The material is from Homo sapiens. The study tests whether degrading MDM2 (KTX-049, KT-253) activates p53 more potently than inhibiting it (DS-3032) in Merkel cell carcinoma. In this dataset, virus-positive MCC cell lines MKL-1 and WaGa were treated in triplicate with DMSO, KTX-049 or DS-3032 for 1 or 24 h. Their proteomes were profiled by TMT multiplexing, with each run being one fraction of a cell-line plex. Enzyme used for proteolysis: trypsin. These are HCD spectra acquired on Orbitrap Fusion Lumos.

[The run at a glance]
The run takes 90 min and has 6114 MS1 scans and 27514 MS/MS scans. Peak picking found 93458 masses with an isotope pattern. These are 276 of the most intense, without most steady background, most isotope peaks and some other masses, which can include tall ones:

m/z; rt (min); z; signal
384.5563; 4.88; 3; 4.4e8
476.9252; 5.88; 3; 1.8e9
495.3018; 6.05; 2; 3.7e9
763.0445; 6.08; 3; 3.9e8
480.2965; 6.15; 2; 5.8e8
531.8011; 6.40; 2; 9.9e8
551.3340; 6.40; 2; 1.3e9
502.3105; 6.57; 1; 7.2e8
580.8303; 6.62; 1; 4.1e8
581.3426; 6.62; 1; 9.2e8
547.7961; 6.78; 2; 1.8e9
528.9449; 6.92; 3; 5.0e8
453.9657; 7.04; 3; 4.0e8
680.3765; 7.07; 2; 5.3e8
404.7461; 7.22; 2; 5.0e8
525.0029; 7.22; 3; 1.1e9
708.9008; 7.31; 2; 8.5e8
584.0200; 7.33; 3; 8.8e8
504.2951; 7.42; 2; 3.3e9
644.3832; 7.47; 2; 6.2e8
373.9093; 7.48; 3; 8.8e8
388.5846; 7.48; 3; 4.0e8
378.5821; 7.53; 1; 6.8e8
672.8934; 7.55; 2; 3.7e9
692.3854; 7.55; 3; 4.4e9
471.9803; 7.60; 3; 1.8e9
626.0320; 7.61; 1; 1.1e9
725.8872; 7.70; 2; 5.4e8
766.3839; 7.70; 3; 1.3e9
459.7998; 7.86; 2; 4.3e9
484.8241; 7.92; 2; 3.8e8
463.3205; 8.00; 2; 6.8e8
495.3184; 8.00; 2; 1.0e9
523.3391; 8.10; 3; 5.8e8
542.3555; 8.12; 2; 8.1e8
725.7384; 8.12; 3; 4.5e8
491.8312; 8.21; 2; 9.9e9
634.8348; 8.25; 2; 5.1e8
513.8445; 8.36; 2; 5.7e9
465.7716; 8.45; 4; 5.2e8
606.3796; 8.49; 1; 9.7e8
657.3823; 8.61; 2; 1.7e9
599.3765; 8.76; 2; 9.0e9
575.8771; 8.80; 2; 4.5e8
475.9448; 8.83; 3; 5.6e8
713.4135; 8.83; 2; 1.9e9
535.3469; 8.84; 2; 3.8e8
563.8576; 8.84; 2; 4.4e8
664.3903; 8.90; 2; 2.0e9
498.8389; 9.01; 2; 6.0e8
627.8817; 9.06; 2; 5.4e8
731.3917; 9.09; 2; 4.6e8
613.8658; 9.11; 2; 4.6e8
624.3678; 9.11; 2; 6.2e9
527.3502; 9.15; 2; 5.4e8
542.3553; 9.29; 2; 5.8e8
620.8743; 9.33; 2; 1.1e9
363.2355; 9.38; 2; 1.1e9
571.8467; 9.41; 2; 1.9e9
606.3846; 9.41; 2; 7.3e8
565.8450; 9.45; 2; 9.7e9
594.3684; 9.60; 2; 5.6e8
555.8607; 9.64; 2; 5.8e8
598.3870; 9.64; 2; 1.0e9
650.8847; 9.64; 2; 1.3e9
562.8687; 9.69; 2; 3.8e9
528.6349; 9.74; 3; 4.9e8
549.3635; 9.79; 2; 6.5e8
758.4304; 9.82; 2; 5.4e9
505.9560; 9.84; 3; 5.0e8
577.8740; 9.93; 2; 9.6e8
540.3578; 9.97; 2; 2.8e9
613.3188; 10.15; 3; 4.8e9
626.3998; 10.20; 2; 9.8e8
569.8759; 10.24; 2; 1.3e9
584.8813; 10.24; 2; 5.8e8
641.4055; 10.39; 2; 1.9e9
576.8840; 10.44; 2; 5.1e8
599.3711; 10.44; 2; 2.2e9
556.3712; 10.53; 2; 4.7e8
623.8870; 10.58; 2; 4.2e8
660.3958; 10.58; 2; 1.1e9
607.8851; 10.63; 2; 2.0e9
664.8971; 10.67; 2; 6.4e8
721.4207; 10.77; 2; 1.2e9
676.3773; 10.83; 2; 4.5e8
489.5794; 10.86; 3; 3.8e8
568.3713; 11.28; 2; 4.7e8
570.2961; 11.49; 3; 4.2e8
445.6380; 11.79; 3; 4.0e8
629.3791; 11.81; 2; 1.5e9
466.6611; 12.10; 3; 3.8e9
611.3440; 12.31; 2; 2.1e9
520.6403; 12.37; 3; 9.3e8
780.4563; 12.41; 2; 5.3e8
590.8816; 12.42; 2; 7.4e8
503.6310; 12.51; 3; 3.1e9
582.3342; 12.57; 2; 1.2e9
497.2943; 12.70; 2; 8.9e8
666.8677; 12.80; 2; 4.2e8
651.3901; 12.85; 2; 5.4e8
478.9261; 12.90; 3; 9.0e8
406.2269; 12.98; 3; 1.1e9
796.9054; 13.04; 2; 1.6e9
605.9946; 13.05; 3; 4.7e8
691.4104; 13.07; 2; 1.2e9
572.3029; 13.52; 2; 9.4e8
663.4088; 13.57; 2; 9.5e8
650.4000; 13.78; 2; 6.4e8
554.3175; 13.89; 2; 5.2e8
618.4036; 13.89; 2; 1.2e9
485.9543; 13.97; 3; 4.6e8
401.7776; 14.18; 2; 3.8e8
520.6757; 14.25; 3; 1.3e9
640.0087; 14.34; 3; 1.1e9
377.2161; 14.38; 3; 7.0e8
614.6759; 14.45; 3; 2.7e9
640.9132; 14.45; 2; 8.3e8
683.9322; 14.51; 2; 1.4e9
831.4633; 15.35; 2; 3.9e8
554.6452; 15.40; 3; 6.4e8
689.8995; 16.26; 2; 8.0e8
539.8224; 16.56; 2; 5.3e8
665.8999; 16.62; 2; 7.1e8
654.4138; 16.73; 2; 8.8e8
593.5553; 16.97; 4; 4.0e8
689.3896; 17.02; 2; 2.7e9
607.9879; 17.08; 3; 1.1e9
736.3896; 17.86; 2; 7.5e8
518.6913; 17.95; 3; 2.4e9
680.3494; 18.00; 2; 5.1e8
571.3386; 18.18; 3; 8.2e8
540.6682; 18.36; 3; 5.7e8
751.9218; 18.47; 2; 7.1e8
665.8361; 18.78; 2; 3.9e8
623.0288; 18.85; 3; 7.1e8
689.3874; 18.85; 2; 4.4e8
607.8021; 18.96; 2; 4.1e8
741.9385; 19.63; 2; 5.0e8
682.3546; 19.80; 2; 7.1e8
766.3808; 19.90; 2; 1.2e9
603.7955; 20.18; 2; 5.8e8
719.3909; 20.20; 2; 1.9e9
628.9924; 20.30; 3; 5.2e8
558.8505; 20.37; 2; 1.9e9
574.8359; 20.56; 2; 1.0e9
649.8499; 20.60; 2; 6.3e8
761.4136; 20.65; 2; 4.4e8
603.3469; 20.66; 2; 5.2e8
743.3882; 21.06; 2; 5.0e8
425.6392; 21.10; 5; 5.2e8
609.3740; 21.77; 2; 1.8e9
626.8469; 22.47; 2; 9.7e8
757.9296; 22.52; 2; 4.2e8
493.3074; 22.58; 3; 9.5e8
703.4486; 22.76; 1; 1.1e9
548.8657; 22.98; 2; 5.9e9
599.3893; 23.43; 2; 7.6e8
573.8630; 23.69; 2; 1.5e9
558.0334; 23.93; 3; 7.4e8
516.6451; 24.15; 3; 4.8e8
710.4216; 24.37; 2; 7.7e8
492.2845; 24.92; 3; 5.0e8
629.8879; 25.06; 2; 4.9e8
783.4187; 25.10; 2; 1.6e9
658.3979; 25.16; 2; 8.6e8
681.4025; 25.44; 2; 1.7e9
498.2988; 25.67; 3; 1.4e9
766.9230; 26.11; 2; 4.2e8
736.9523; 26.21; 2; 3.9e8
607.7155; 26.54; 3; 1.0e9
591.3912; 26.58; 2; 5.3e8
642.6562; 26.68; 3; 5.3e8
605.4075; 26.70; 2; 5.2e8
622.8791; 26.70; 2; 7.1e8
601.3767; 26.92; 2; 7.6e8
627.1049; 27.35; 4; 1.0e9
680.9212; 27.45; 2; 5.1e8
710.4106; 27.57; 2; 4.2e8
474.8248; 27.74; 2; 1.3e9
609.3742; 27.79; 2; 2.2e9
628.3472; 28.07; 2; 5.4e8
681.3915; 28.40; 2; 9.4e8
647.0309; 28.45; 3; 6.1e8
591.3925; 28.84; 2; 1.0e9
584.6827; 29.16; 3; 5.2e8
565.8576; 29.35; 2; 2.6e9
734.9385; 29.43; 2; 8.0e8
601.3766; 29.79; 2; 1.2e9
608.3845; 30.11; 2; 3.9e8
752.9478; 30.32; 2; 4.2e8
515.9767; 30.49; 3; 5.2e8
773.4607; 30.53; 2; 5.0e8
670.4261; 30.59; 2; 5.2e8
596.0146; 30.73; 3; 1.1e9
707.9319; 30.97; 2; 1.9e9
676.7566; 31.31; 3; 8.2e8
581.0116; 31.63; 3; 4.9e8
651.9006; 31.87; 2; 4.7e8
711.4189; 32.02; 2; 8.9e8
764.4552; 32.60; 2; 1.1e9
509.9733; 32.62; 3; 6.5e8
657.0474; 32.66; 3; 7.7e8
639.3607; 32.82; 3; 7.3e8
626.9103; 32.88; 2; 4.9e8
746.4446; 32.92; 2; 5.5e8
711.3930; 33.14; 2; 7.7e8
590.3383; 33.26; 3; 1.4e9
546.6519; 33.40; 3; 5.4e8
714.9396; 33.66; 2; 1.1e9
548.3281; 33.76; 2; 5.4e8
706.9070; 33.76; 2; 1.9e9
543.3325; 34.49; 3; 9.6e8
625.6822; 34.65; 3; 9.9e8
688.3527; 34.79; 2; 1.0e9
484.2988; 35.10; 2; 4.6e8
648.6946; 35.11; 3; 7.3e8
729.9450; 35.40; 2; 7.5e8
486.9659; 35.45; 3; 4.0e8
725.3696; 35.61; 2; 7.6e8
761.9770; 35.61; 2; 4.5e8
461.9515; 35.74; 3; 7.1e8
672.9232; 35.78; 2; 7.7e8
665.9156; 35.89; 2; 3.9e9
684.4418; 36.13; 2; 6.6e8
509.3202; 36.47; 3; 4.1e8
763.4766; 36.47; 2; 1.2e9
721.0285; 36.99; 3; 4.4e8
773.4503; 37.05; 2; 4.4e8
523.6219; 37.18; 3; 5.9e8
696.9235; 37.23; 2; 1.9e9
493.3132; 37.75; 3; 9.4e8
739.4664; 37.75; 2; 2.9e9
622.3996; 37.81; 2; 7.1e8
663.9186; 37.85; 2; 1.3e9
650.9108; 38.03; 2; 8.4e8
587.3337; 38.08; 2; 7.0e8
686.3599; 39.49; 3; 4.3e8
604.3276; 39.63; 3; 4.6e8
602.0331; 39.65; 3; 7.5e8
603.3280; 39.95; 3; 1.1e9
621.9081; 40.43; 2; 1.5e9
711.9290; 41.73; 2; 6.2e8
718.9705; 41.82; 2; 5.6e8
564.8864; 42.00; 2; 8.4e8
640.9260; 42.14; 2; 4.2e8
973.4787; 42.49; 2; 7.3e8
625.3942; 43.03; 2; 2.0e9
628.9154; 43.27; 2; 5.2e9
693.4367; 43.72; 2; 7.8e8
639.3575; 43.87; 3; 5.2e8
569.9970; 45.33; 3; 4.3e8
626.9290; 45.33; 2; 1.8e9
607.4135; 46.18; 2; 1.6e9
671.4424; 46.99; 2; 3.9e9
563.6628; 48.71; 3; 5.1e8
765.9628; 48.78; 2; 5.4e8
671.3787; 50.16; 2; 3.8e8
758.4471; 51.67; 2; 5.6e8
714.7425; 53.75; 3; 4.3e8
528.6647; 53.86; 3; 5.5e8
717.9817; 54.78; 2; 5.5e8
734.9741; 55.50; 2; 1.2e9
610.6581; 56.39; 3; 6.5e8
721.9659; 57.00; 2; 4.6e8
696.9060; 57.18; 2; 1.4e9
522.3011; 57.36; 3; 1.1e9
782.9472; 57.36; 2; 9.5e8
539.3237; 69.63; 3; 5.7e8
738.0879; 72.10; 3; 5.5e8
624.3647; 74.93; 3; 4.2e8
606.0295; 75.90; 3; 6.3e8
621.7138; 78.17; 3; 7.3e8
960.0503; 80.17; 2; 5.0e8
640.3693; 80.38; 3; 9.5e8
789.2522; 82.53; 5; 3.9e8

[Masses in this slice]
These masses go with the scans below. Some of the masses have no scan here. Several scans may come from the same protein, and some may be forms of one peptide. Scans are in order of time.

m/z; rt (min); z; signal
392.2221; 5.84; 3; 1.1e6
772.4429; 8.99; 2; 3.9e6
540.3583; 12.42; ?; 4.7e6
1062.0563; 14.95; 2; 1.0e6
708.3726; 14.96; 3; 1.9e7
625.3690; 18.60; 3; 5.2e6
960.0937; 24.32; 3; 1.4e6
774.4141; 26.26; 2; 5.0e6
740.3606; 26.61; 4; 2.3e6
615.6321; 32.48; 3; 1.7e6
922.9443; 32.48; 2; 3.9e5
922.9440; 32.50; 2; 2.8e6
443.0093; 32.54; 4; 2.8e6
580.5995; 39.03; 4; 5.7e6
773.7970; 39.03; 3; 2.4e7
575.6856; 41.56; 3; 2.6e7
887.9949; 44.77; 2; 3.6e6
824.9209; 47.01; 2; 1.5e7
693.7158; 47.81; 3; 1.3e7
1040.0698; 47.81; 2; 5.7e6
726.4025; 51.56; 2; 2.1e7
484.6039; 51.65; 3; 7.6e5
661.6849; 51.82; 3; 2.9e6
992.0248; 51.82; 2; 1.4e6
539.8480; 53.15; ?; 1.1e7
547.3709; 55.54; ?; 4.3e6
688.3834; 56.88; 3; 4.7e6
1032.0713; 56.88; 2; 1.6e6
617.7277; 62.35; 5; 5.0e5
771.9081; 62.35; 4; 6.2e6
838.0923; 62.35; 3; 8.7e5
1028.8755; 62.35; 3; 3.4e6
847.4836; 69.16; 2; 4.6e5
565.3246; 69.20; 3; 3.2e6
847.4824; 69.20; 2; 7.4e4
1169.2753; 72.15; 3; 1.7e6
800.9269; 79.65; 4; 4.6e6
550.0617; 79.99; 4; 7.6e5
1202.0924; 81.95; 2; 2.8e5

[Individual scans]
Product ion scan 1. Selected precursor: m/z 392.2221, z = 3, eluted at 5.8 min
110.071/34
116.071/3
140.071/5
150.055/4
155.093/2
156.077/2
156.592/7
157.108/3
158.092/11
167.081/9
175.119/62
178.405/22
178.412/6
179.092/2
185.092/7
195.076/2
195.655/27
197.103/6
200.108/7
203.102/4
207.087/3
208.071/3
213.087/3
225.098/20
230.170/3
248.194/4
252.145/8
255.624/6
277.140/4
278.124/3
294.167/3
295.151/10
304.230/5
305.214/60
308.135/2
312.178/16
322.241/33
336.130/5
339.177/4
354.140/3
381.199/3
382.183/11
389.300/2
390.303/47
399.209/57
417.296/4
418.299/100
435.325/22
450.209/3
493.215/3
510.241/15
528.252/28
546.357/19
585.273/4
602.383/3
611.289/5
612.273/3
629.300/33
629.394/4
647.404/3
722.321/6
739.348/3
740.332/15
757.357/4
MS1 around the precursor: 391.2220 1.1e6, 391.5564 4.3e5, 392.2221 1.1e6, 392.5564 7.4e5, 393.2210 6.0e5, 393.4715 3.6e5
Putative peptide: [+304.2071]-IQTESHR - 0.99
From: LEM domain-containing protein 2 (LEMD2, Q8NC56)
Assigned peaks: 175.12 y1; 312.18 y2; 156.59 y2^2+; 399.21 y3; 200.11 y3^2+; 528.25 y4; 629.30 y5; 757.36 y6; 418.30 b1; 546.36 b2; 647.40 b3; 157.11 y1-H2O; 158.09 y1-NH3; 294.17 y2-H2O; 295.15 y2-NH3; 381.20 y3-H2O; 382.18 y3-NH3; 510.24 y4-H2O; 255.62 y4-H2O^2+; 611.29 y5-H2O; 612.27 y5-NH3; 739.35 y6-H2O; 740.33 y6-NH3; 629.39 b3-H2O; 390.30 a1; 197.10 internal-SH-CO; 207.09 internal-SH-H2O; 225.10 internal-SH; 336.13 internal-ESH-H2O; 354.14 internal-ESH; 110.07 immonium H; 305.21 whole tag

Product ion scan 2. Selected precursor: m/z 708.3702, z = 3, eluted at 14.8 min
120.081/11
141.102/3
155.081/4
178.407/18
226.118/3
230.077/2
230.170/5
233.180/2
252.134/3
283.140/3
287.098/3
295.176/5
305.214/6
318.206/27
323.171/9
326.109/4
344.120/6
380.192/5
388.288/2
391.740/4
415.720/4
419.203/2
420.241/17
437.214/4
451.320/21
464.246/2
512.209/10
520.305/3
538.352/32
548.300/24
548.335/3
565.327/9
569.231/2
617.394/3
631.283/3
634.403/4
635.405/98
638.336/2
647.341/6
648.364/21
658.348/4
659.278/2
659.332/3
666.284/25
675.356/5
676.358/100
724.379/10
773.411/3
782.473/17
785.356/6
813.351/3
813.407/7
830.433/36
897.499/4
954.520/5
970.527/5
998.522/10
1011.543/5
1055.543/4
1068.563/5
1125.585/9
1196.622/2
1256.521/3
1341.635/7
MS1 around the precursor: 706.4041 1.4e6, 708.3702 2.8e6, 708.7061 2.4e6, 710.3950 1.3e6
Putative peptide: [+304.2071]-DQQPGPAGGGGDFPSK[+304.2071] - 0.99
From: Isoform 5 of Splicing factor 1 (SF1, Q15637-5)
Assigned peaks: 451.32 y1; 538.35 y2; 635.41 y3; 318.21 y3^2+; 782.47 y4; 391.74 y4^2+; 897.50 y5; 954.52 y6; 1011.54 y7; 1068.56 y8; 1125.59 y9; 1196.62 y10; 647.34 y11^2+; 724.38 y13^2+; 420.24 b1; 548.30 b2; 676.36 b3; 773.41 b4; 830.43 b5; 998.52 b7; 1055.54 b8; 1341.64 b12; 617.39 y3-H2O; 638.34 y11-H2O^2+; 658.35 b3-H2O; 659.33 b3-NH3; 813.41 b5-NH3; 520.31 a2; 648.36 a3; 970.53 a7; 155.08 internal-PG; 226.12 internal-QP; 230.08 internal-GGD; 252.13 internal-PGP; 283.14 internal-QPG; 287.10 internal-GGGD; 323.17 internal-PGPA; 380.19 internal-QPGP; 437.21 internal-PGPAGG; 120.08 immonium F; 305.21 whole tag

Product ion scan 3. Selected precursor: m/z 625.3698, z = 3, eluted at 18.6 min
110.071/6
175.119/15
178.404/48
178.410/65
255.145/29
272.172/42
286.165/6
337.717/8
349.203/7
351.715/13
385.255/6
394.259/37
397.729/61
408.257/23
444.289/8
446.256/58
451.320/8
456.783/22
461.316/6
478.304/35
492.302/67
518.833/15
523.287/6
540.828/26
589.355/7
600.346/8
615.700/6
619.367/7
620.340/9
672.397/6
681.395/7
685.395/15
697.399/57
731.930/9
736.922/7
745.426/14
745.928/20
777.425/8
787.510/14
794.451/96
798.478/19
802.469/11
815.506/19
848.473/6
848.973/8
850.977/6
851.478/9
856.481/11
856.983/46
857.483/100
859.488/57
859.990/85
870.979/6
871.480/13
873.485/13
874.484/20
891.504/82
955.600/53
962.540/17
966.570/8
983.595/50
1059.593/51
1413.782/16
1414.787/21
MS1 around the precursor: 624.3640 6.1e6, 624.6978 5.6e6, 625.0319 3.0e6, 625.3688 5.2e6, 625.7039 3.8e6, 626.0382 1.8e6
Putative peptide: [+304.2071]-RPGSLPAPPPSQLPR - 0.99
From: Homeobox protein cut-like 1 (CUX1, P39880)
Assigned peaks: 175.12 y1; 272.17 y2; 385.26 y3; 600.35 y5; 697.40 y6; 349.20 y6^2+; 794.45 y7; 397.73 y7^2+; 891.50 y8; 446.26 y8^2+; 962.54 y9; 1059.59 y10; 1413.78 y14; 461.32 b1; 351.72 b4^2+; 815.51 b5; 408.26 b5^2+; 456.78 b6^2+; 983.60 b7; 492.30 b7^2+; 540.83 b8^2+; 589.36 b9^2+; 681.40 b11^2+; 745.43 b12^2+; 255.15 y2-NH3; 777.43 y7-NH3; 873.49 y8-H2O; 874.48 y8-NH3; 685.40 b4-NH3; 798.48 b5-NH3; 966.57 b7-NH3; 672.40 b11-H2O^2+; 787.51 a5; 955.60 a7; 619.37 p-H2O^3+; 523.29 internal-PPSQL; 620.34 internal-PPPSQL; 745.93 b12^2+ M+1; 1414.79 y14 M+1

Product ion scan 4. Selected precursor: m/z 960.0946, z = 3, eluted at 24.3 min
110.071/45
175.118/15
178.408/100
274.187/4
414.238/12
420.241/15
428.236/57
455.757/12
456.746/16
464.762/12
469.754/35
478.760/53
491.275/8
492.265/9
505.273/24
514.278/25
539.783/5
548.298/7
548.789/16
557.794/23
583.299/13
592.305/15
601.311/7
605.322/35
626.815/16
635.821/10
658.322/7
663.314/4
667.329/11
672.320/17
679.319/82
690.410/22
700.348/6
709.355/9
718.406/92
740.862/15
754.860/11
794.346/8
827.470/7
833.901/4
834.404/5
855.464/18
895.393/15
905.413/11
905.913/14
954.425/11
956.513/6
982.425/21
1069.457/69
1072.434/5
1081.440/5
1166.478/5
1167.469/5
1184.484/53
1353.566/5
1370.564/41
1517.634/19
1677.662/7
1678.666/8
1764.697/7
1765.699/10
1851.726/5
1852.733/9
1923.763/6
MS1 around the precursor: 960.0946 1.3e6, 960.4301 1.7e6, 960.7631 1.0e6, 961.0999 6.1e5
Putative peptide: [+304.2071]-N[+0.9840]GAGLHTASSC[+57.0215]FWDSSTDGSC[+57.0215]TVR - 0.99
From: Dynein light chain Tctex-type 1 (DYNLT1, P63172)
Assigned peaks: 175.12 y1; 274.19 y2; 679.32 y6; 794.35 y7; 895.39 y8; 982.43 y9; 1069.46 y10; 1184.48 y11; 1370.56 y12; 1517.63 y13; 1677.66 y14; 1764.70 y15; 1851.73 y16; 420.24 b1; 548.30 b3; 605.32 b4; 718.41 b5; 855.46 b6; 428.24 b6^2+; 956.51 b7; 478.76 b7^2+; 514.28 b8^2+; 557.79 b9^2+; 601.31 b10^2+; 754.86 b12^2+; 905.41 b14^2+; 1166.48 y11-H2O; 1072.43 y19-NH3^2+; 469.75 b7-H2O^2+; 505.27 b8-H2O^2+; 548.79 b9-H2O^2+; 592.31 b10-H2O^2+; 672.32 b11-H2O^2+; 690.41 a5; 827.47 a6; 954.43 p-NH3^3+; 110.07 immonium H; 905.91 b14^2+ M+1; 1678.67 y14 M+1; 1765.70 y15 M+1; 1852.73 y16 M+1

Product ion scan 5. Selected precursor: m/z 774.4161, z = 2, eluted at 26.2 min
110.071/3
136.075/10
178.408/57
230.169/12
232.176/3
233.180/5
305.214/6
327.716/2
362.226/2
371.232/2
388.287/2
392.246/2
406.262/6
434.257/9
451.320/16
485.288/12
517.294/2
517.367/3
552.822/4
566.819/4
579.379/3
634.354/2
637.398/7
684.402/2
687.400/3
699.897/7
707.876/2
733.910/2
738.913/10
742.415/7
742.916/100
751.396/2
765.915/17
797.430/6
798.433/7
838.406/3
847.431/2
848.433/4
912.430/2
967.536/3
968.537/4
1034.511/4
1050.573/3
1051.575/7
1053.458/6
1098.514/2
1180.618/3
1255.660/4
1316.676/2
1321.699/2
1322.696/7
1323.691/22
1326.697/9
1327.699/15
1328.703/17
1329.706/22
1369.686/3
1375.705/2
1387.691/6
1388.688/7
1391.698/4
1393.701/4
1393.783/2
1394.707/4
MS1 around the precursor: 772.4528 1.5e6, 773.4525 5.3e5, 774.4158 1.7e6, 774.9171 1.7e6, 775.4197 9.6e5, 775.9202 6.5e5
Putative peptide: [+304.2071]-EM[+15.9949]GLC[+57.0215]WK[+304.2071] - 0.90
From: N-acylneuraminate cytidylyltransferase (CMAS, Q8NFW8)
Assigned peaks: 451.32 y1; 637.40 y2; 797.43 y3; 967.54 y5; 434.26 b1; 751.40 b4; 1050.57 y6-CH4SO; 517.29 b2-CH4SO; 687.40 b4-CH4SO; 847.43 b5-CH4SO; 406.26 a1; 742.42 p-CH4SO^2+; 305.21 whole tag

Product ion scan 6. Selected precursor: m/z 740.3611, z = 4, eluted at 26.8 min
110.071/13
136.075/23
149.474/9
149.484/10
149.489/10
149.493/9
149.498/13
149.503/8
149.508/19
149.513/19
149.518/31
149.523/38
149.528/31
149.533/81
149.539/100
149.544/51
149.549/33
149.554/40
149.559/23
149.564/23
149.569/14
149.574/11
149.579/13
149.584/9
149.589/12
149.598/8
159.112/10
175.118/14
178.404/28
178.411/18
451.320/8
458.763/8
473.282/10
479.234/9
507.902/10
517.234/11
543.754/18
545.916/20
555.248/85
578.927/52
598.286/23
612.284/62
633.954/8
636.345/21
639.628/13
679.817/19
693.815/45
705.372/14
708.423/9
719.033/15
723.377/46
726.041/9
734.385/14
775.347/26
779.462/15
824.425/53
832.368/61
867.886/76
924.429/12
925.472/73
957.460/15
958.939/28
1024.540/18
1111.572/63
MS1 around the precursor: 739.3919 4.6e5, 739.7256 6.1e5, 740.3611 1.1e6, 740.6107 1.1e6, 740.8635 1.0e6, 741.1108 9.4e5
Putative peptide: [+304.2071]-AEAEHDEHYYNAISVTTSYNLAR - 0.99
From: RNA polymerase-associated protein CTR9 homolog (CTR9, Q6PD62)
Assigned peaks: 175.12 y1; 473.28 y4; 636.35 y5; 723.38 y6; 824.43 y7; 925.47 y8; 1024.54 y9; 1111.57 y10; 705.37 b4; 957.46 b6; 479.23 b6^2+; 543.75 b7^2+; 612.28 b8^2+; 693.82 b9^2+; 775.35 b10^2+; 517.23 b10^3+; 832.37 b11^2+; 555.25 b11^3+; 867.89 b12^2+; 578.93 b12^3+; 924.43 b13^2+; 958.94 b14-H2O^2+; 110.07 immonium H; 136.08 immonium Y

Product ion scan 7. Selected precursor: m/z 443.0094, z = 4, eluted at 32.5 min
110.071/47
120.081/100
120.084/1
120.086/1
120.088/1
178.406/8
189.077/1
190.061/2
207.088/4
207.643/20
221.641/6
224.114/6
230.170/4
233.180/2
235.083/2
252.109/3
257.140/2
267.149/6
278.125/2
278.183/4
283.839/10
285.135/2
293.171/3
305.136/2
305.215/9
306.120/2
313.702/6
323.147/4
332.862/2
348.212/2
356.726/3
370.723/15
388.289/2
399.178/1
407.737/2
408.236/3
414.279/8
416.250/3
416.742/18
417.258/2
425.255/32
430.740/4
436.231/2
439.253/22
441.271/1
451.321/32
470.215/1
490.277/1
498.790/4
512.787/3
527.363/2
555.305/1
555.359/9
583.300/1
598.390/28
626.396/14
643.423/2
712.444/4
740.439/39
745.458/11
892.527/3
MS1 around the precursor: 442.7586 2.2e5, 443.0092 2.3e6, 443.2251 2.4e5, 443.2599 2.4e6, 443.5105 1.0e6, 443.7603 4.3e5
Putative peptide: [+304.2071]-HLANHFFFK[+304.2071] - 0.99
From: RNA polymerase-associated protein CTR9 homolog (CTR9, Q6PD62)
Assigned peaks: 451.32 y1; 598.39 y2; 745.46 y3; 892.53 y4; 221.64 b1^2+; 555.36 b2; 278.18 b2^2+; 626.40 b3; 313.70 b3^2+; 740.44 b4; 370.72 b4^2+; 439.25 b5^2+; 293.17 b5^3+; 512.79 b6^2+; 430.74 b5-NH3^2+; 414.28 a1; 527.36 a2; 712.44 a4; 224.11 internal-NH-CO; 252.11 internal-NH; 257.14 internal-HF-CO; 285.14 internal-HF; 323.15 internal-ANH; 399.18 internal-NHF; 436.23 internal-LANH; 470.22 internal-ANHF; 110.07 immonium H; 120.08 immonium F; 305.22 whole tag

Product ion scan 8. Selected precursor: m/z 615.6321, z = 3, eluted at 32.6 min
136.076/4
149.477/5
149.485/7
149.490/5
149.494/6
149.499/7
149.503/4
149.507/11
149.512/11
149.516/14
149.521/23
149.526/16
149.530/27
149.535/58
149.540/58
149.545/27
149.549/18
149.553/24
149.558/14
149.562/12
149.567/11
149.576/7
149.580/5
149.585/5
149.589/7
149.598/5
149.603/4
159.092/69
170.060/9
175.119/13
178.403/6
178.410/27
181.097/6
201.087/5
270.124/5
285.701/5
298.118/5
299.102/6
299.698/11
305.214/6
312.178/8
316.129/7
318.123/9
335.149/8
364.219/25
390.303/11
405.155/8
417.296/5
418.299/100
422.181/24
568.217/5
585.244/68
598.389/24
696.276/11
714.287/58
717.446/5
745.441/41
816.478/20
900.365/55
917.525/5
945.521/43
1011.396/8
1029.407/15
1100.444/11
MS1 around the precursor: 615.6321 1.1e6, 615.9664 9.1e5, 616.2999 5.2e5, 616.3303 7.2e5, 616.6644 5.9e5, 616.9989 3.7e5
Putative peptide: [+304.2071]-LPTEAEWEYSC[+57.0215]R - 0.99
From: Formylglycine-generating enzyme (SUMF1, Q8NBK3)
Assigned peaks: 175.12 y1; 335.15 y2; 422.18 y3; 585.24 y4; 714.29 y5; 900.37 y6; 1029.41 y7; 1100.44 y8; 418.30 b1; 745.44 b4; 816.48 b5; 945.52 b6; 318.12 y2-NH3; 405.16 y3-NH3; 568.22 y4-NH3; 696.28 y5-H2O; 1011.40 y7-H2O; 598.39 b3-H2O; 390.30 a1; 717.45 a4; 917.53 a6; 201.09 internal-EA; 298.12 internal-EW-H2O; 316.13 internal-EW; 136.08 immonium Y; 159.09 immonium W; 305.21 whole tag

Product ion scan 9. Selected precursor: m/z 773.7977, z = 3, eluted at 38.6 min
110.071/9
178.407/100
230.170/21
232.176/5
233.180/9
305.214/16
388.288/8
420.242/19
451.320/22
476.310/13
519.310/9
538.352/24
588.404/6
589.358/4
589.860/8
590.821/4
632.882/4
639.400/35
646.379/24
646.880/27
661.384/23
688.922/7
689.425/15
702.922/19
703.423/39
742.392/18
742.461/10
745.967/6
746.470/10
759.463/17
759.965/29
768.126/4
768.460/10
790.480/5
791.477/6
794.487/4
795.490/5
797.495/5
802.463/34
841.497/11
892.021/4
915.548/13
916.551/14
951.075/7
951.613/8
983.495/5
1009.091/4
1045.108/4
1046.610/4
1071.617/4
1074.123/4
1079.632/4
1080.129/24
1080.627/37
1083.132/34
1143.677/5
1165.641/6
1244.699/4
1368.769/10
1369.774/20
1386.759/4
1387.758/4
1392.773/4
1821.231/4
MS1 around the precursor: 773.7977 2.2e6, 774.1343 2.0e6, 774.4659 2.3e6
Putative peptide: [+304.2071]-DVK[+304.2071]PENLLYTSK[+304.2071] - 0.99
From: MAP kinase-activated protein kinase 3 (MAPKAPK3, Q16644) (or a close relative)
Assigned peaks: 451.32 y1; 538.35 y2; 639.40 y3; 802.46 y4; 915.55 y5; 1368.77 y9; 420.24 b1; 519.31 b2; 951.61 b3; 476.31 b3^2+; 589.36 b5^2+; 646.38 b6^2+; 702.92 b7^2+; 759.46 b8^2+; 768.13 p-NH3^3+; 305.21 whole tag; 646.88 b6^2+ M+1; 759.97 b8^2+ M+1; 768.46 p-NH3^3+ M+1; 916.55 y5 M+1

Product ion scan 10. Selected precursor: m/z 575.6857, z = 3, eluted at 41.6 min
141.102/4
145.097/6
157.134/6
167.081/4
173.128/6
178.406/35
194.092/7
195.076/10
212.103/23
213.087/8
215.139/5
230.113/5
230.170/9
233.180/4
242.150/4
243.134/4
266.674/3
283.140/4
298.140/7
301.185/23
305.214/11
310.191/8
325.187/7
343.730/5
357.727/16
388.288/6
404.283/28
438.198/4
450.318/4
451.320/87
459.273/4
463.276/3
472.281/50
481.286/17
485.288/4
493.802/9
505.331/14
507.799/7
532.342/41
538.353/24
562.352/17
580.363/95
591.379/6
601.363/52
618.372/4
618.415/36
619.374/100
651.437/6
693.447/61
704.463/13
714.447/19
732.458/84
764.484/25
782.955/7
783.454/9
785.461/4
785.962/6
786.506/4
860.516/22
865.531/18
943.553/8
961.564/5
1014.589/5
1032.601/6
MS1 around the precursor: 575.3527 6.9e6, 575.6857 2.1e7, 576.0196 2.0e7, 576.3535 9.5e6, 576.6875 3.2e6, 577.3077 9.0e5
Putative peptide: [+304.2071]-VQSLQTALEK[+304.2071] - 0.99
From: Homeobox protein cut-like 1 (CUX1, P39880)
Assigned peaks: 451.32 y1; 580.36 y2; 693.45 y3; 764.48 y4; 865.53 y5; 404.28 b1; 532.34 b2; 619.37 b3; 732.46 b4; 860.52 b5; 961.56 b6; 1032.60 b7; 562.35 y2-H2O; 601.36 b3-H2O; 714.45 b4-H2O; 943.55 b6-H2O; 1014.59 b7-H2O; 591.38 a3; 704.46 a4; 212.10 internal-QT-H2O; 215.14 internal-LE-CO; 230.11 internal-QT; 242.15 internal-LQ; 243.13 internal-LE; 305.21 whole tag

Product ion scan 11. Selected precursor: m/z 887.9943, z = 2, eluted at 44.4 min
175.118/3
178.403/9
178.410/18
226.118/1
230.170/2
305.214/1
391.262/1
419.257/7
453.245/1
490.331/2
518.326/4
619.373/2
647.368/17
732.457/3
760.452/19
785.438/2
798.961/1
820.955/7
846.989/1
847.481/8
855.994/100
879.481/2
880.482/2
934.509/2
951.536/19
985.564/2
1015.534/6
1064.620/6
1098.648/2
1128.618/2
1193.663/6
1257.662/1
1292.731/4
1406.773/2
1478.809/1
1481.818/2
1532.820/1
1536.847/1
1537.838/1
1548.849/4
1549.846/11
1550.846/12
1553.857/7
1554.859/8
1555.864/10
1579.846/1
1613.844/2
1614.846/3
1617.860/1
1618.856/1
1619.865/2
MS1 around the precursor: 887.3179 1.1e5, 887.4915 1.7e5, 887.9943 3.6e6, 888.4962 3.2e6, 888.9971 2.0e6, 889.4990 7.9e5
Putative peptide: [+304.2071]-NVEIPQLNQLM[+15.9949]R - 0.99
From: MMS19 nucleotide excision repair protein homolog (MMS19, Q96T76)
Assigned peaks: 175.12 y1; 1015.53 y8; 1128.62 y9; 1257.66 y10; 419.26 b1; 518.33 b2; 647.37 b3; 760.45 b4; 985.56 b6; 1098.65 b7; 951.54 y8-CH4SO; 1064.62 y9-CH4SO; 1193.66 y10-CH4SO; 1292.73 y11-CH4SO; 391.26 a1; 490.33 a2; 619.37 a3; 732.46 a4; 855.99 p-CH4SO^2+; 879.48 p-NH3^2+; 453.25 internal-PQLN; 305.21 whole tag

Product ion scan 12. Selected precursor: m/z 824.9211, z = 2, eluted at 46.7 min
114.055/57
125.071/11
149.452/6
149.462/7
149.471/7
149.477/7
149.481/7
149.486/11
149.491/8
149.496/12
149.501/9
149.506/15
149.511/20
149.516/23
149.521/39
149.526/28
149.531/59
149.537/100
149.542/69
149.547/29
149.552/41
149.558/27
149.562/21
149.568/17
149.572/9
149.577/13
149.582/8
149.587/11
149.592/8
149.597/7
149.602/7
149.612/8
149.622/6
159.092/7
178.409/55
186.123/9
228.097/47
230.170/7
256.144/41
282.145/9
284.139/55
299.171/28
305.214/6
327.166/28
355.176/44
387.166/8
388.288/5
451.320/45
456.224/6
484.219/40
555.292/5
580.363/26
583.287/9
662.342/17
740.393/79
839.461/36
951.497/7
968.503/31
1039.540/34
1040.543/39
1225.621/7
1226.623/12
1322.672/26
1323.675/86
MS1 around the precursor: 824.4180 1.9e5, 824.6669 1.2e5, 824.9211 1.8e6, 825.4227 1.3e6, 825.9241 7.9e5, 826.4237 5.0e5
Putative peptide: [+42.0106]-ANVPWAEVC[+57.0215]EK[+304.2071] - 0.99
From: KIF-binding protein (KIFBP, Q96EK5)
Assigned peaks: 451.32 y1; 580.36 y2; 740.39 y3; 839.46 y4; 968.50 y5; 1039.54 y6; 1225.62 y7; 1322.67 y8; 114.06 b1; 228.10 b2; 327.17 b3; 299.17 a3; 355.18 internal-PWA; 387.17 internal-WAE; 484.22 internal-PWAE; 583.29 internal-PWAEV; 159.09 immonium W; 305.21 whole tag; 1040.54 y6 M+1

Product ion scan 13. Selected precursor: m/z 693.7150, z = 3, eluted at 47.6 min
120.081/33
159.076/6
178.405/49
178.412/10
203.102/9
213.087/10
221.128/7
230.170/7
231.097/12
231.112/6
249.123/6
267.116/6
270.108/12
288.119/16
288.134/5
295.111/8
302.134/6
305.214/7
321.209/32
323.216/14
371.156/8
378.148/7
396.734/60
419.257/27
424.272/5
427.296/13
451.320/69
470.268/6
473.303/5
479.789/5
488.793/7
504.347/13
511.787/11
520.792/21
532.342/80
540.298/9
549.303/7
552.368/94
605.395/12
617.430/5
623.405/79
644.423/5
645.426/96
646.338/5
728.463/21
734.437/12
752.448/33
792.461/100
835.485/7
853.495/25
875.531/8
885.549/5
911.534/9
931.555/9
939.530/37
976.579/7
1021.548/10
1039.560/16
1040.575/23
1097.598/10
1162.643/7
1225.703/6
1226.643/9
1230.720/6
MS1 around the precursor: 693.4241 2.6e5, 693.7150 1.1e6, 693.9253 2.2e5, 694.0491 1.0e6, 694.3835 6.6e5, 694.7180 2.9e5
Putative peptide: [+304.2071]-NILM[+15.9949]FTGETEATK[+304.2071] - 0.99
From: RNA polymerase-associated protein CTR9 homolog (CTR9, Q6PD62)
Assigned peaks: 451.32 y1; 552.37 y2; 623.41 y3; 752.45 y4; 853.50 y5; 1039.56 y7; 419.26 b1; 532.34 b2; 645.43 b3; 792.46 b4; 939.53 b5; 1040.58 b6; 1097.60 b7; 1226.64 b8; 605.40 y3-H2O; 734.44 y4-H2O; 835.49 y5-H2O; 1021.55 y7-H2O; 728.46 b4-CH4SO; 875.53 b5-CH4SO; 976.58 b6-CH4SO; 1162.64 b8-CH4SO; 504.35 a2; 617.43 a3; 911.53 a5; 159.08 internal-TG; 203.10 internal-ET-CO; 213.09 internal-ET-H2O; 221.13 internal-FT-CO; 231.10 internal-ET; 231.11 internal-FT-H2O; 249.12 internal-FT; 267.12 internal-M[+15.9949]F-CO; 270.11 internal-TGE-H2O; 288.12 internal-TGE; 295.11 internal-M[+15.9949]F; 302.13 internal-TEA; 120.08 immonium F; 305.21 whole tag

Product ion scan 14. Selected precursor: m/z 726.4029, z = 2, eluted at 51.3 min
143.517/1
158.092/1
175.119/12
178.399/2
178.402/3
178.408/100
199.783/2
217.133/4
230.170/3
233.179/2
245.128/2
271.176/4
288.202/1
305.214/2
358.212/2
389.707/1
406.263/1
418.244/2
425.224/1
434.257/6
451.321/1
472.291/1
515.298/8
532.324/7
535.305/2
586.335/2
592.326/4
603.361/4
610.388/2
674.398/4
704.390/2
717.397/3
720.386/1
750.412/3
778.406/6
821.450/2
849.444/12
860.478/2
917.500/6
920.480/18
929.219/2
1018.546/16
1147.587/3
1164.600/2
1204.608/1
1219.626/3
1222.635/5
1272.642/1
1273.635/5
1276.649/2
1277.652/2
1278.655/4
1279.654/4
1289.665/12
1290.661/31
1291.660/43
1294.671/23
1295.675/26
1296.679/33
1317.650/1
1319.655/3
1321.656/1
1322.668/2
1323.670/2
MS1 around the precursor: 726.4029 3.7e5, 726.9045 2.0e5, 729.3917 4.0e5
Putative peptide: [+304.2071]-ETGWAAPFLR - 0.99
From: Synaptophysin (SYP, P08247)
Assigned peaks: 175.12 y1; 288.20 y2; 532.32 y4; 603.36 y5; 674.40 y6; 860.48 y7; 917.50 y8; 1018.55 y9; 434.26 b1; 535.31 b2; 592.33 b3; 778.41 b4; 849.44 b5; 920.48 b6; 1164.60 b8; 158.09 y1-NH3; 271.18 y2-NH3; 418.24 y3-NH3; 515.30 y4-NH3; 586.34 y5-NH3; 406.26 a1; 750.41 a4; 821.45 a5; 717.40 p-H2O^2+; 358.21 internal-PFL; 305.21 whole tag

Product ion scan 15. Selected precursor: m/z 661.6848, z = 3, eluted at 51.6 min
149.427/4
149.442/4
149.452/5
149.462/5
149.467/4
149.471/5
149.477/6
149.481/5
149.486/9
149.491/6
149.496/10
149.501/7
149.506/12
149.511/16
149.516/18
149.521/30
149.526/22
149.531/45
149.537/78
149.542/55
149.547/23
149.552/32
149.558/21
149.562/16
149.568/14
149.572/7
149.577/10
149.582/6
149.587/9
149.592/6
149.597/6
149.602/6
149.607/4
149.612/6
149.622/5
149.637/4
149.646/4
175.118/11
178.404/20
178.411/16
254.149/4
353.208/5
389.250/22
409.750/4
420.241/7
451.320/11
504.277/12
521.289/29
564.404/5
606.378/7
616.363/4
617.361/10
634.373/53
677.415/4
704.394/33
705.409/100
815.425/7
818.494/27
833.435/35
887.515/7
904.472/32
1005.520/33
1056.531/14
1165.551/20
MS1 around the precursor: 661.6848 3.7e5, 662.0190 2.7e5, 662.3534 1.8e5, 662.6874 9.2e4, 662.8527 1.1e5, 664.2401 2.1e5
Putative peptide: [+304.2071]-DTIALC[+57.0215]TAESIDTLR - 0.99
From: Phospholipid-transporting ATPase IG (ATP11C, Q8NB49)
Assigned peaks: 175.12 y1; 389.25 y3; 504.28 y4; 617.36 y5; 704.39 y6; 833.44 y7; 904.47 y8; 1005.52 y9; 1165.55 y10; 420.24 b1; 521.29 b2; 634.37 b3; 705.41 b4; 818.49 b5; 815.43 y7-H2O; 616.36 b3-H2O; 606.38 a3; 677.42 a4

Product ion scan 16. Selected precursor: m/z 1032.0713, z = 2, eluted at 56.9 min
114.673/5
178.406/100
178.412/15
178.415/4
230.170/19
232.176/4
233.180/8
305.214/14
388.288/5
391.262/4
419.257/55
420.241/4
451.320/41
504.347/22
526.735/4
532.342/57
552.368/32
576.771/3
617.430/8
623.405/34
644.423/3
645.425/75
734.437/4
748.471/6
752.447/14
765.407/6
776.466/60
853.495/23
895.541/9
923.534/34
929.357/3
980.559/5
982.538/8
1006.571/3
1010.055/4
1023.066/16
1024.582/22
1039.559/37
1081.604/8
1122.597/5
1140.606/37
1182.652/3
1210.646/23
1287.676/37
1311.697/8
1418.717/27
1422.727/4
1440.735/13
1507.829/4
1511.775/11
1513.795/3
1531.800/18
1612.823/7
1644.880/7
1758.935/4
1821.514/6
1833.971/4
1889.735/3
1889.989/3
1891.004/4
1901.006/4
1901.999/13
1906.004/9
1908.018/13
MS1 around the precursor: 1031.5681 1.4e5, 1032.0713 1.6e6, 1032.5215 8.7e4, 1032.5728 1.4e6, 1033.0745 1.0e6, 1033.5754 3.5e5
Compared with scan 13, the neutral mass is about 16.00 Da lighter. Shared peaks include scan 13's b2, b3, y1, y2, y3, y4, y5 and y7. Moved by the same mass: that scan's b4 to 776.47, b5 to 923.53, b6 to 1024.58, b7 to 1081.60, b8 to 1210.65.
Putative peptide: [+304.2071]-NILMFTGETEATK[+304.2071] - 0.99
From: RNA polymerase-associated protein CTR9 homolog (CTR9, Q6PD62)
Assigned peaks: 451.32 y1; 552.37 y2; 623.41 y3; 752.45 y4; 853.50 y5; 982.54 y6; 1039.56 y7; 1140.61 y8; 1287.68 y9; 1418.72 y10; 1531.80 y11; 1644.88 y12; 419.26 b1; 532.34 b2; 645.43 b3; 776.47 b4; 923.53 b5; 1024.58 b6; 1081.60 b7; 1210.65 b8; 1311.70 b9; 1440.74 b10; 1511.78 b11; 1612.82 b12; 734.44 y4-H2O; 1122.60 y8-H2O; 1513.80 y11-H2O; 1006.57 b6-H2O; 1422.73 b10-H2O; 391.26 a1; 504.35 a2; 617.43 a3; 748.47 a4; 895.54 a5; 1182.65 a8; 1023.07 p-H2O^2+; 305.21 whole tag

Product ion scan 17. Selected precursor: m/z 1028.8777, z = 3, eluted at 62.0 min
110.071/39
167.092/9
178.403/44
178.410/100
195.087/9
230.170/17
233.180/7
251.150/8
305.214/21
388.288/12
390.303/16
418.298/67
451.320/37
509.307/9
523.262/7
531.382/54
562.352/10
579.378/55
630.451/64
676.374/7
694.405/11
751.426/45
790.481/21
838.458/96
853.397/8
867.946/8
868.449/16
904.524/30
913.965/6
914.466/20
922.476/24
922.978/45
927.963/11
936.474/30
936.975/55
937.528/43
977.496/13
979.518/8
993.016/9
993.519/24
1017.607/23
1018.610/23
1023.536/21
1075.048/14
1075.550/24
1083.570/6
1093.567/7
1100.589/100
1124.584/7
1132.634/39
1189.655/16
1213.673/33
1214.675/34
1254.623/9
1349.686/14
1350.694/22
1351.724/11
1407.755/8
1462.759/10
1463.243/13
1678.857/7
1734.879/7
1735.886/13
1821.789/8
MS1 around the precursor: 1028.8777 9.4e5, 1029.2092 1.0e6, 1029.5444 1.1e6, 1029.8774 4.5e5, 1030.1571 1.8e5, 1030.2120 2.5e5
Putative peptide: [+304.2071]-LLVC[+57.0215]NIDGC[+57.0215]LTNGHIYVSGDQK[+304.2071] - 0.99
From: N-acylneuraminate cytidylyltransferase (CMAS, Q8NFW8)
Assigned peaks: 451.32 y1; 579.38 y2; 694.41 y3; 751.43 y4; 838.46 y5; 937.53 y6; 1100.59 y7; 1213.67 y8; 1407.76 y10; 418.30 b1; 531.38 b2; 630.45 b3; 790.48 b4; 904.52 b5; 1017.61 b6; 1132.63 b7; 1189.66 b8; 1349.69 b9; 1462.76 b10; 1734.88 b13; 936.47 b14^2+; 993.02 b15^2+; 562.35 y2-NH3; 1083.57 y7-NH3; 927.96 b14-NH3^2+; 390.30 a1; 167.09 internal-GH-CO; 195.09 internal-GH; 251.15 internal-HI; 110.07 immonium H; 305.21 whole tag; 936.98 b14^2+ M+1; 1018.61 b6 M+1; 1214.68 y8 M+1; 1350.69 b9 M+1; 1735.89 b13 M+1

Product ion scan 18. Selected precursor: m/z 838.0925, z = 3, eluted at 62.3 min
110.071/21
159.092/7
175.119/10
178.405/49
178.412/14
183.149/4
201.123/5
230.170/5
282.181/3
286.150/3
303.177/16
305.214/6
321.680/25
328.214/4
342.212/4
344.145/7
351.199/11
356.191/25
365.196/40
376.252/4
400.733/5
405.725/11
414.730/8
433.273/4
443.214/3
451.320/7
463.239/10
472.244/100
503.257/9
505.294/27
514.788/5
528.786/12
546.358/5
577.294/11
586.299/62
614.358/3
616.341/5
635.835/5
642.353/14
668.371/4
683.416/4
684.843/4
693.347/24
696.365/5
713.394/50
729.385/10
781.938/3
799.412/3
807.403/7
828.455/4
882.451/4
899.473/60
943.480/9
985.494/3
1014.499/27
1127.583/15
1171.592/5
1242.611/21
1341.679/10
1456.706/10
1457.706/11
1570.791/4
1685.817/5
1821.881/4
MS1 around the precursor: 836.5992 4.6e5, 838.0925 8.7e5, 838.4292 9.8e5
Putative peptide: [+304.2071]-AEHSVDIDVDIDWPIAEQR - 0.99
From: N-acylneuraminate cytidylyltransferase (CMAS, Q8NFW8)
Assigned peaks: 175.12 y1; 303.18 y2; 503.26 y4; 616.34 y5; 713.39 y6; 899.47 y7; 1014.50 y8; 1127.58 y9; 1242.61 y10; 1341.68 y11; 1456.71 y12; 376.25 b1; 505.29 b2; 642.35 b3; 321.68 b3^2+; 729.39 b4; 365.20 b4^2+; 828.46 b5; 414.73 b5^2+; 943.48 b6; 472.24 b6^2+; 528.79 b7^2+; 1171.59 b8; 586.30 b8^2+; 635.84 b9^2+; 693.35 b10^2+; 807.40 b12^2+; 286.15 y2-NH3; 696.37 y6-NH3; 882.45 y7-NH3; 356.19 b4-H2O^2+; 405.73 b5-H2O^2+; 463.24 b6-H2O^2+; 577.29 b8-H2O^2+; 614.36 a3; 282.18 internal-PIA; 344.15 internal-DID; 443.21 internal-VDID; 110.07 immonium H; 159.09 immonium W; 305.21 whole tag; 1457.71 y12 M+1

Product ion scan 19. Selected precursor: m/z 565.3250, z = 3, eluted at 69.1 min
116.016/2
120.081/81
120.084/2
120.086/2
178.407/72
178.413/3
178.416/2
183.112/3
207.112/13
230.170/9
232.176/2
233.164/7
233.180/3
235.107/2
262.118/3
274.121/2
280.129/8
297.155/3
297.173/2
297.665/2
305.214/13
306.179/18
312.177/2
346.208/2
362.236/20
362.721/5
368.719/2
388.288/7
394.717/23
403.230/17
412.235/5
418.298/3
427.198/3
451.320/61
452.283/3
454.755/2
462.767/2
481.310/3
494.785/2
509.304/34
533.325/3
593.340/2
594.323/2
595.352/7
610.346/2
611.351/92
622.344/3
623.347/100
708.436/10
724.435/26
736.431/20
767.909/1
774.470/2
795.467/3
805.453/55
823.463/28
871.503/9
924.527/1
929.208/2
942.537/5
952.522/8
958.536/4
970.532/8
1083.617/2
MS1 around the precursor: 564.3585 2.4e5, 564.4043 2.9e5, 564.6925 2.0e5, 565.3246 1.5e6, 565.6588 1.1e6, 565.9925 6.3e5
Putative peptide: [+304.2071]-GFNISFLC[+57.0215]K[+304.2071] - 0.99
From: Protein diaphanous homolog 1 (DIAPH1, O60610)
Assigned peaks: 451.32 y1; 611.35 y2; 306.18 y2^2+; 724.44 y3; 362.72 y3^2+; 871.50 y4; 958.54 y5; 593.34 y7^2+; 362.24 b1; 509.30 b2; 623.35 b3; 736.43 b4; 823.46 b5; 970.53 b6; 1083.62 b7; 594.32 y2-NH3; 297.67 y2-NH3^2+; 805.45 b5-H2O; 952.52 b6-H2O; 481.31 a2; 595.35 a3; 708.44 a4; 795.47 a5; 942.54 a6; 207.11 internal-SF-CO; 235.11 internal-SF; 262.12 internal-FN; 274.12 internal-LC[+57.0215]; 120.08 immonium F; 305.21 whole tag

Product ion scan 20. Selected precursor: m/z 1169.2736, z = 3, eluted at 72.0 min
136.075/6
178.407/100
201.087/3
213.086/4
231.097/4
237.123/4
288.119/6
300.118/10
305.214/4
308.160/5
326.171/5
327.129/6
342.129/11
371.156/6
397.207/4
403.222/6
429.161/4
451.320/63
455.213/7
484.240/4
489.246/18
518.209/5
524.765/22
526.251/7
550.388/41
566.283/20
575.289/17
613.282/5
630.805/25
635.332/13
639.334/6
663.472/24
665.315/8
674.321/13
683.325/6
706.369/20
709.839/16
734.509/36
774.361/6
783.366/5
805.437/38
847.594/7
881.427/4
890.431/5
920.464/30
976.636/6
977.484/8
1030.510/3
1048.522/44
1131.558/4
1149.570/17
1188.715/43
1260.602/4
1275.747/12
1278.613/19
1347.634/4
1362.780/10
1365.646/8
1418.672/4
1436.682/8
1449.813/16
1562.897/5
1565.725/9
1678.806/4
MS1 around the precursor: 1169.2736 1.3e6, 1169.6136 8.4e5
Putative peptide: [+304.2071]-TNDAVDGATESAELTYISSSPDEIALVK[+304.2071] isolated at M+1 - 0.99
From: Phospholipid-transporting ATPase IG (ATP11C, Q8NB49)
Assigned peaks: 451.32 y1; 550.39 y2; 663.47 y3; 734.51 y4; 847.59 y5; 976.64 y6; 1188.72 y8; 1275.75 y9; 1362.78 y10; 1449.81 y11; 1562.90 y12; 635.33 b3; 706.37 b4; 805.44 b5; 920.46 b6; 977.48 b7; 1048.52 b8; 1149.57 b9; 1278.61 b10; 1365.65 b11; 1436.68 b12; 1565.73 b13; 1678.81 b14; 1030.51 b8-H2O; 1131.56 b9-H2O; 1260.60 b10-H2O; 1347.63 b11-H2O; 1418.67 b12-H2O; 201.09 internal-AE; 213.09 internal-PD; 231.10 internal-TE; 288.12 internal-ESA; 300.12 internal-SPD; 342.13 internal-PDE; 429.16 internal-SPDE; 455.21 internal-PDEI; 526.25 internal-PDEIA; 639.33 internal-PDEIAL; 136.08 immonium Y; 305.21 whole tag

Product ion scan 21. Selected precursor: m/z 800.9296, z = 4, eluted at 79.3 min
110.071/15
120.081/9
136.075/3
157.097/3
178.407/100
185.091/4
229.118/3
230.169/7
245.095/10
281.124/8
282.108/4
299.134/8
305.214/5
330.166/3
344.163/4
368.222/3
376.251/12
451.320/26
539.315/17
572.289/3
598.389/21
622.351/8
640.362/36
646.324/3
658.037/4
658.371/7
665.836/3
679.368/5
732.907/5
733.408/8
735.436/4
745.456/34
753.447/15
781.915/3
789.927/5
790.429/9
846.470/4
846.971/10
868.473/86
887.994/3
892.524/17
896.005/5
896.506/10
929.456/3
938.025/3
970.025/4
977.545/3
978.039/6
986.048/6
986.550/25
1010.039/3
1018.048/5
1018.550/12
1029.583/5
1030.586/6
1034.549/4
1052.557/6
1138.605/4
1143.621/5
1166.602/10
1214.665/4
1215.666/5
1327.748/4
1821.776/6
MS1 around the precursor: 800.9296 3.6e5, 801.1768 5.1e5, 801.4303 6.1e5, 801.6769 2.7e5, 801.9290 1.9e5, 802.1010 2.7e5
Relative to scan 7, the neutral mass is about 1431.68 Da heavier. Recurring here: that scan's y1, y2, y3 and y4.
Putative peptide: [+304.2071]-AYTIDPSNPM[+15.9949]VLNHLANHFFFK[+304.2071] - 0.99
From: RNA polymerase-associated protein CTR9 homolog (CTR9, Q6PD62)
Assigned peaks: 451.32 y1; 598.39 y2; 745.46 y3; 892.52 y4; 1029.58 y5; 1143.62 y6; 1214.67 y7; 1327.75 y8; 732.91 y9^2+; 789.93 y10^2+; 846.47 y11^2+; 896.01 y12^2+; 1018.05 y14^2+; 376.25 b1; 539.32 b2; 640.36 b3; 753.45 b4; 868.47 b5; 1052.56 b7; 1166.60 b8; 986.05 y14-CH4SO^2+; 622.35 b3-H2O; 735.44 b4-H2O; 1034.55 b7-H2O; 1138.61 a8; 157.10 internal-PS-CO; 185.09 internal-PS; 229.12 internal-ID; 245.10 internal-PM[+15.9949]; 281.12 internal-PSN-H2O; 299.13 internal-PSN; 330.17 internal-TID; 344.16 internal-PM[+15.9949]V; 110.07 immonium H; 120.08 immonium F; 136.08 immonium Y; 305.21 whole tag; 733.41 y9^2+ M+1; 790.43 y10^2+ M+1; 896.51 y12^2+ M+1; 1030.59 y5 M+1; 1215.67 y7 M+1

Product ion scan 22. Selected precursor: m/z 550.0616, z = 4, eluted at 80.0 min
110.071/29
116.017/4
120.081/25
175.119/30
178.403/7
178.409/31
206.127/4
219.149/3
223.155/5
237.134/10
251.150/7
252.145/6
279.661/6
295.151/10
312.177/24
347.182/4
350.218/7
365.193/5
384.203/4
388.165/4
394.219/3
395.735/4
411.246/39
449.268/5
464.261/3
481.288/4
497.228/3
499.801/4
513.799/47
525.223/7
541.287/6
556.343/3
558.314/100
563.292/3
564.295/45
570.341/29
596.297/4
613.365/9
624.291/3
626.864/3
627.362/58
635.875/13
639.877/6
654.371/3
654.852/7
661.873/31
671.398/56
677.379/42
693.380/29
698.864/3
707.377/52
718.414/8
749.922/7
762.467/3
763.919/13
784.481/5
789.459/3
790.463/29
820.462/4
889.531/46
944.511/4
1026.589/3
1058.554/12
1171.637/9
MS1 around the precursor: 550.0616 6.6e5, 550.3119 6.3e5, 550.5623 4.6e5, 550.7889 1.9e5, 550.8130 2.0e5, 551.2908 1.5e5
Putative peptide: [+304.2071]-SGDLLVHLNC[+57.0215]LLFVHR - 0.99
From: Centromere protein W (CENPW, Q5EE01)
Assigned peaks: 175.12 y1; 312.18 y2; 411.25 y3; 206.13 y3^2+; 558.31 y4; 279.66 y4^2+; 671.40 y5; 784.48 y6; 944.51 y7; 1058.55 y8; 1171.64 y9; 654.85 y10^2+; 449.27 b2; 564.30 b3; 677.38 b4; 790.46 b5; 889.53 b6; 1026.59 b7; 513.80 b7^2+; 570.34 b8^2+; 627.36 b9^2+; 707.38 b10^2+; 763.92 b11^2+; 820.46 b12^2+; 295.15 y2-NH3; 394.22 y3-NH3; 541.29 y4-NH3; 654.37 y5-NH3; 698.86 b10-NH3^2+; 762.47 a5; 223.16 internal-HL-CO; 237.13 internal-VH; 251.15 internal-HL; 350.22 internal-LVH; 365.19 internal-HLN; 384.20 internal-FVH; 388.17 internal-LNC[+57.0215]; 464.26 internal-VHLN; 525.22 internal-HLNC[+57.0215]; 110.07 immonium H; 120.08 immonium F

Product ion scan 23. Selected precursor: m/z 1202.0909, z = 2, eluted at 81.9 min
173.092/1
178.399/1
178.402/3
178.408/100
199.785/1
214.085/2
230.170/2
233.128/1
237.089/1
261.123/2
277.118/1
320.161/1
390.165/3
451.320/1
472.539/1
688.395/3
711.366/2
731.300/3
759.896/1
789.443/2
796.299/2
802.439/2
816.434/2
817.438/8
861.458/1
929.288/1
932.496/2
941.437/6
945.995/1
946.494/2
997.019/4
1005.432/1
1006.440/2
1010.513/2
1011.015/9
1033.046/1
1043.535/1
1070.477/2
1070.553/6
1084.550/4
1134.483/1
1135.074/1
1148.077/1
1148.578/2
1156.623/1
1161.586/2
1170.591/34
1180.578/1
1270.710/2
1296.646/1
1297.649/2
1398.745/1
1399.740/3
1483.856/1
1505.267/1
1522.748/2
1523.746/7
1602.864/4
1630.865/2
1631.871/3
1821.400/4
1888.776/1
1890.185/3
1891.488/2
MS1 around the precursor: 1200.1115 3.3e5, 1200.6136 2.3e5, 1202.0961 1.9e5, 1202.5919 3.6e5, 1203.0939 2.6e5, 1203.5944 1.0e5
Putative peptide: none found

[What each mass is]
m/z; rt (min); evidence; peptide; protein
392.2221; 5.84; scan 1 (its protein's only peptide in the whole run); [+304.2071]-IQTESHR; LEMD2 (rests on one peptide)
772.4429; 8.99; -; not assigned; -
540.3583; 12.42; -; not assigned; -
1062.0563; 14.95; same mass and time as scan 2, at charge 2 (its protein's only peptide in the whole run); [+304.2071]-DQQPGPAGGGGDFPSK[+304.2071]; SF1 (rests on one peptide)
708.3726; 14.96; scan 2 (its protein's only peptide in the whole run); [+304.2071]-DQQPGPAGGGGDFPSK[+304.2071]; SF1 (rests on one peptide)
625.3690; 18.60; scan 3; [+304.2071]-RPGSLPAPPPSQLPR; CUX1
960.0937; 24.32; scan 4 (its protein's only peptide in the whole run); [+304.2071]-N[+0.9840]GAGLHTASSC[+57.0215]FWDSSTDGSC[+57.0215]TVR; DYNLT1 (rests on one peptide)
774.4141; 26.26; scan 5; [+304.2071]-EM[+15.9949]GLC[+57.0215]WK[+304.2071]; CMAS
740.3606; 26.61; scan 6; [+304.2071]-AEAEHDEHYYNAISVTTSYNLAR; CTR9
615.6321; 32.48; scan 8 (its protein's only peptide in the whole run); [+304.2071]-LPTEAEWEYSC[+57.0215]R; SUMF1 (rests on one peptide)
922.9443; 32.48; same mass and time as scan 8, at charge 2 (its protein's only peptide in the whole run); [+304.2071]-LPTEAEWEYSC[+57.0215]R; SUMF1 (rests on one peptide)
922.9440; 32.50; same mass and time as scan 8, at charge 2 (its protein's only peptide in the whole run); [+304.2071]-LPTEAEWEYSC[+57.0215]R; SUMF1 (rests on one peptide)
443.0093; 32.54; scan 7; [+304.2071]-HLANHFFFK[+304.2071]; CTR9
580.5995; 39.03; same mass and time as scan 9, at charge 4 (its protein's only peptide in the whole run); [+304.2071]-DVK[+304.2071]PENLLYTSK[+304.2071]; MAPKAPK3 (or a close relative) (rests on one peptide)
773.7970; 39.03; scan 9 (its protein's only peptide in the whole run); [+304.2071]-DVK[+304.2071]PENLLYTSK[+304.2071]; MAPKAPK3 (or a close relative) (rests on one peptide)
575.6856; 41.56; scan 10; [+304.2071]-VQSLQTALEK[+304.2071]; CUX1
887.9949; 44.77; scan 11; [+304.2071]-NVEIPQLNQLM[+15.9949]R; MMS19
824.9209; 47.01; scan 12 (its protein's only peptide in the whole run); [+42.0106]-ANVPWAEVC[+57.0215]EK[+304.2071]; KIFBP (rests on one peptide)
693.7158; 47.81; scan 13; [+304.2071]-NILM[+15.9949]FTGETEATK[+304.2071]; CTR9
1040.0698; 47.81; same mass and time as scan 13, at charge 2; [+304.2071]-NILM[+15.9949]FTGETEATK[+304.2071]; CTR9
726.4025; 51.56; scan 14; [+304.2071]-ETGWAAPFLR; SYP
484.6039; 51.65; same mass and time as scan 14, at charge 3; [+304.2071]-ETGWAAPFLR; SYP
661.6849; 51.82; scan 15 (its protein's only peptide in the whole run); [+304.2071]-DTIALC[+57.0215]TAESIDTLR; ATP11C (rests on one peptide)
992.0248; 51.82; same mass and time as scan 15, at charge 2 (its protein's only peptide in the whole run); [+304.2071]-DTIALC[+57.0215]TAESIDTLR; ATP11C (rests on one peptide)
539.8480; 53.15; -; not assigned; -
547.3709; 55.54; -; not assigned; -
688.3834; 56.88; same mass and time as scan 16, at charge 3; [+304.2071]-NILMFTGETEATK[+304.2071]; CTR9
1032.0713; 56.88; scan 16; [+304.2071]-NILMFTGETEATK[+304.2071]; CTR9
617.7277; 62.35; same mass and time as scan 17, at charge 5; [+304.2071]-LLVC[+57.0215]NIDGC[+57.0215]LTNGHIYVSGDQK[+304.2071]; CMAS
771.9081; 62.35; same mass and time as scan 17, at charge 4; [+304.2071]-LLVC[+57.0215]NIDGC[+57.0215]LTNGHIYVSGDQK[+304.2071]; CMAS
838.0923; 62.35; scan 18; [+304.2071]-AEHSVDIDVDIDWPIAEQR; CMAS
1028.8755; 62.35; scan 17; [+304.2071]-LLVC[+57.0215]NIDGC[+57.0215]LTNGHIYVSGDQK[+304.2071]; CMAS
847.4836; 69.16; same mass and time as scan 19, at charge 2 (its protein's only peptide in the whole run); [+304.2071]-GFNISFLC[+57.0215]K[+304.2071]; DIAPH1 (rests on one peptide)
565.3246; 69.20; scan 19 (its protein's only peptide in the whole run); [+304.2071]-GFNISFLC[+57.0215]K[+304.2071]; DIAPH1 (rests on one peptide)
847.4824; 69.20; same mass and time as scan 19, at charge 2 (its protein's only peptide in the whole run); [+304.2071]-GFNISFLC[+57.0215]K[+304.2071]; DIAPH1 (rests on one peptide)
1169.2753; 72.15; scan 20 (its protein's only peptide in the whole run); [+304.2071]-TNDAVDGATESAELTYISSSPDEIALVK[+304.2071] isolated at M+1; ATP11C (rests on one peptide)
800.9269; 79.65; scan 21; [+304.2071]-AYTIDPSNPM[+15.9949]VLNHLANHFFFK[+304.2071]; CTR9
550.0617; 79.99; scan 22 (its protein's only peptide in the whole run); [+304.2071]-SGDLLVHLNC[+57.0215]LLFVHR; CENPW (rests on one peptide)
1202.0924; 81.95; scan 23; not assigned; -

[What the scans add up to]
- Scans 3 and 10: 2 peptides of Homeobox protein cut-like 1 (CUX1, P39880). These scans cover residues 197-206 and 422-436 of its 1505 residues.
- Scans 5, 17 and 18: 3 peptides of N-acylneuraminate cytidylyltransferase (CMAS, Q8NFW8). These scans cover residues 242-260, 277-298 and 360-366 of its 434 residues.
- Scans 6, 7, 13, 16 and 21: 4 peptides of RNA polymerase-associated protein CTR9 homolog (CTR9, Q6PD62). These scans cover residues 261-282, 483-505 and 887-899 of its 1173 residues.
- Scans 15 and 20: 2 peptides of Phospholipid-transporting ATPase IG (ATP11C, Q8NB49). These scans cover residues 195-209 and 479-506 of its 1132 residues.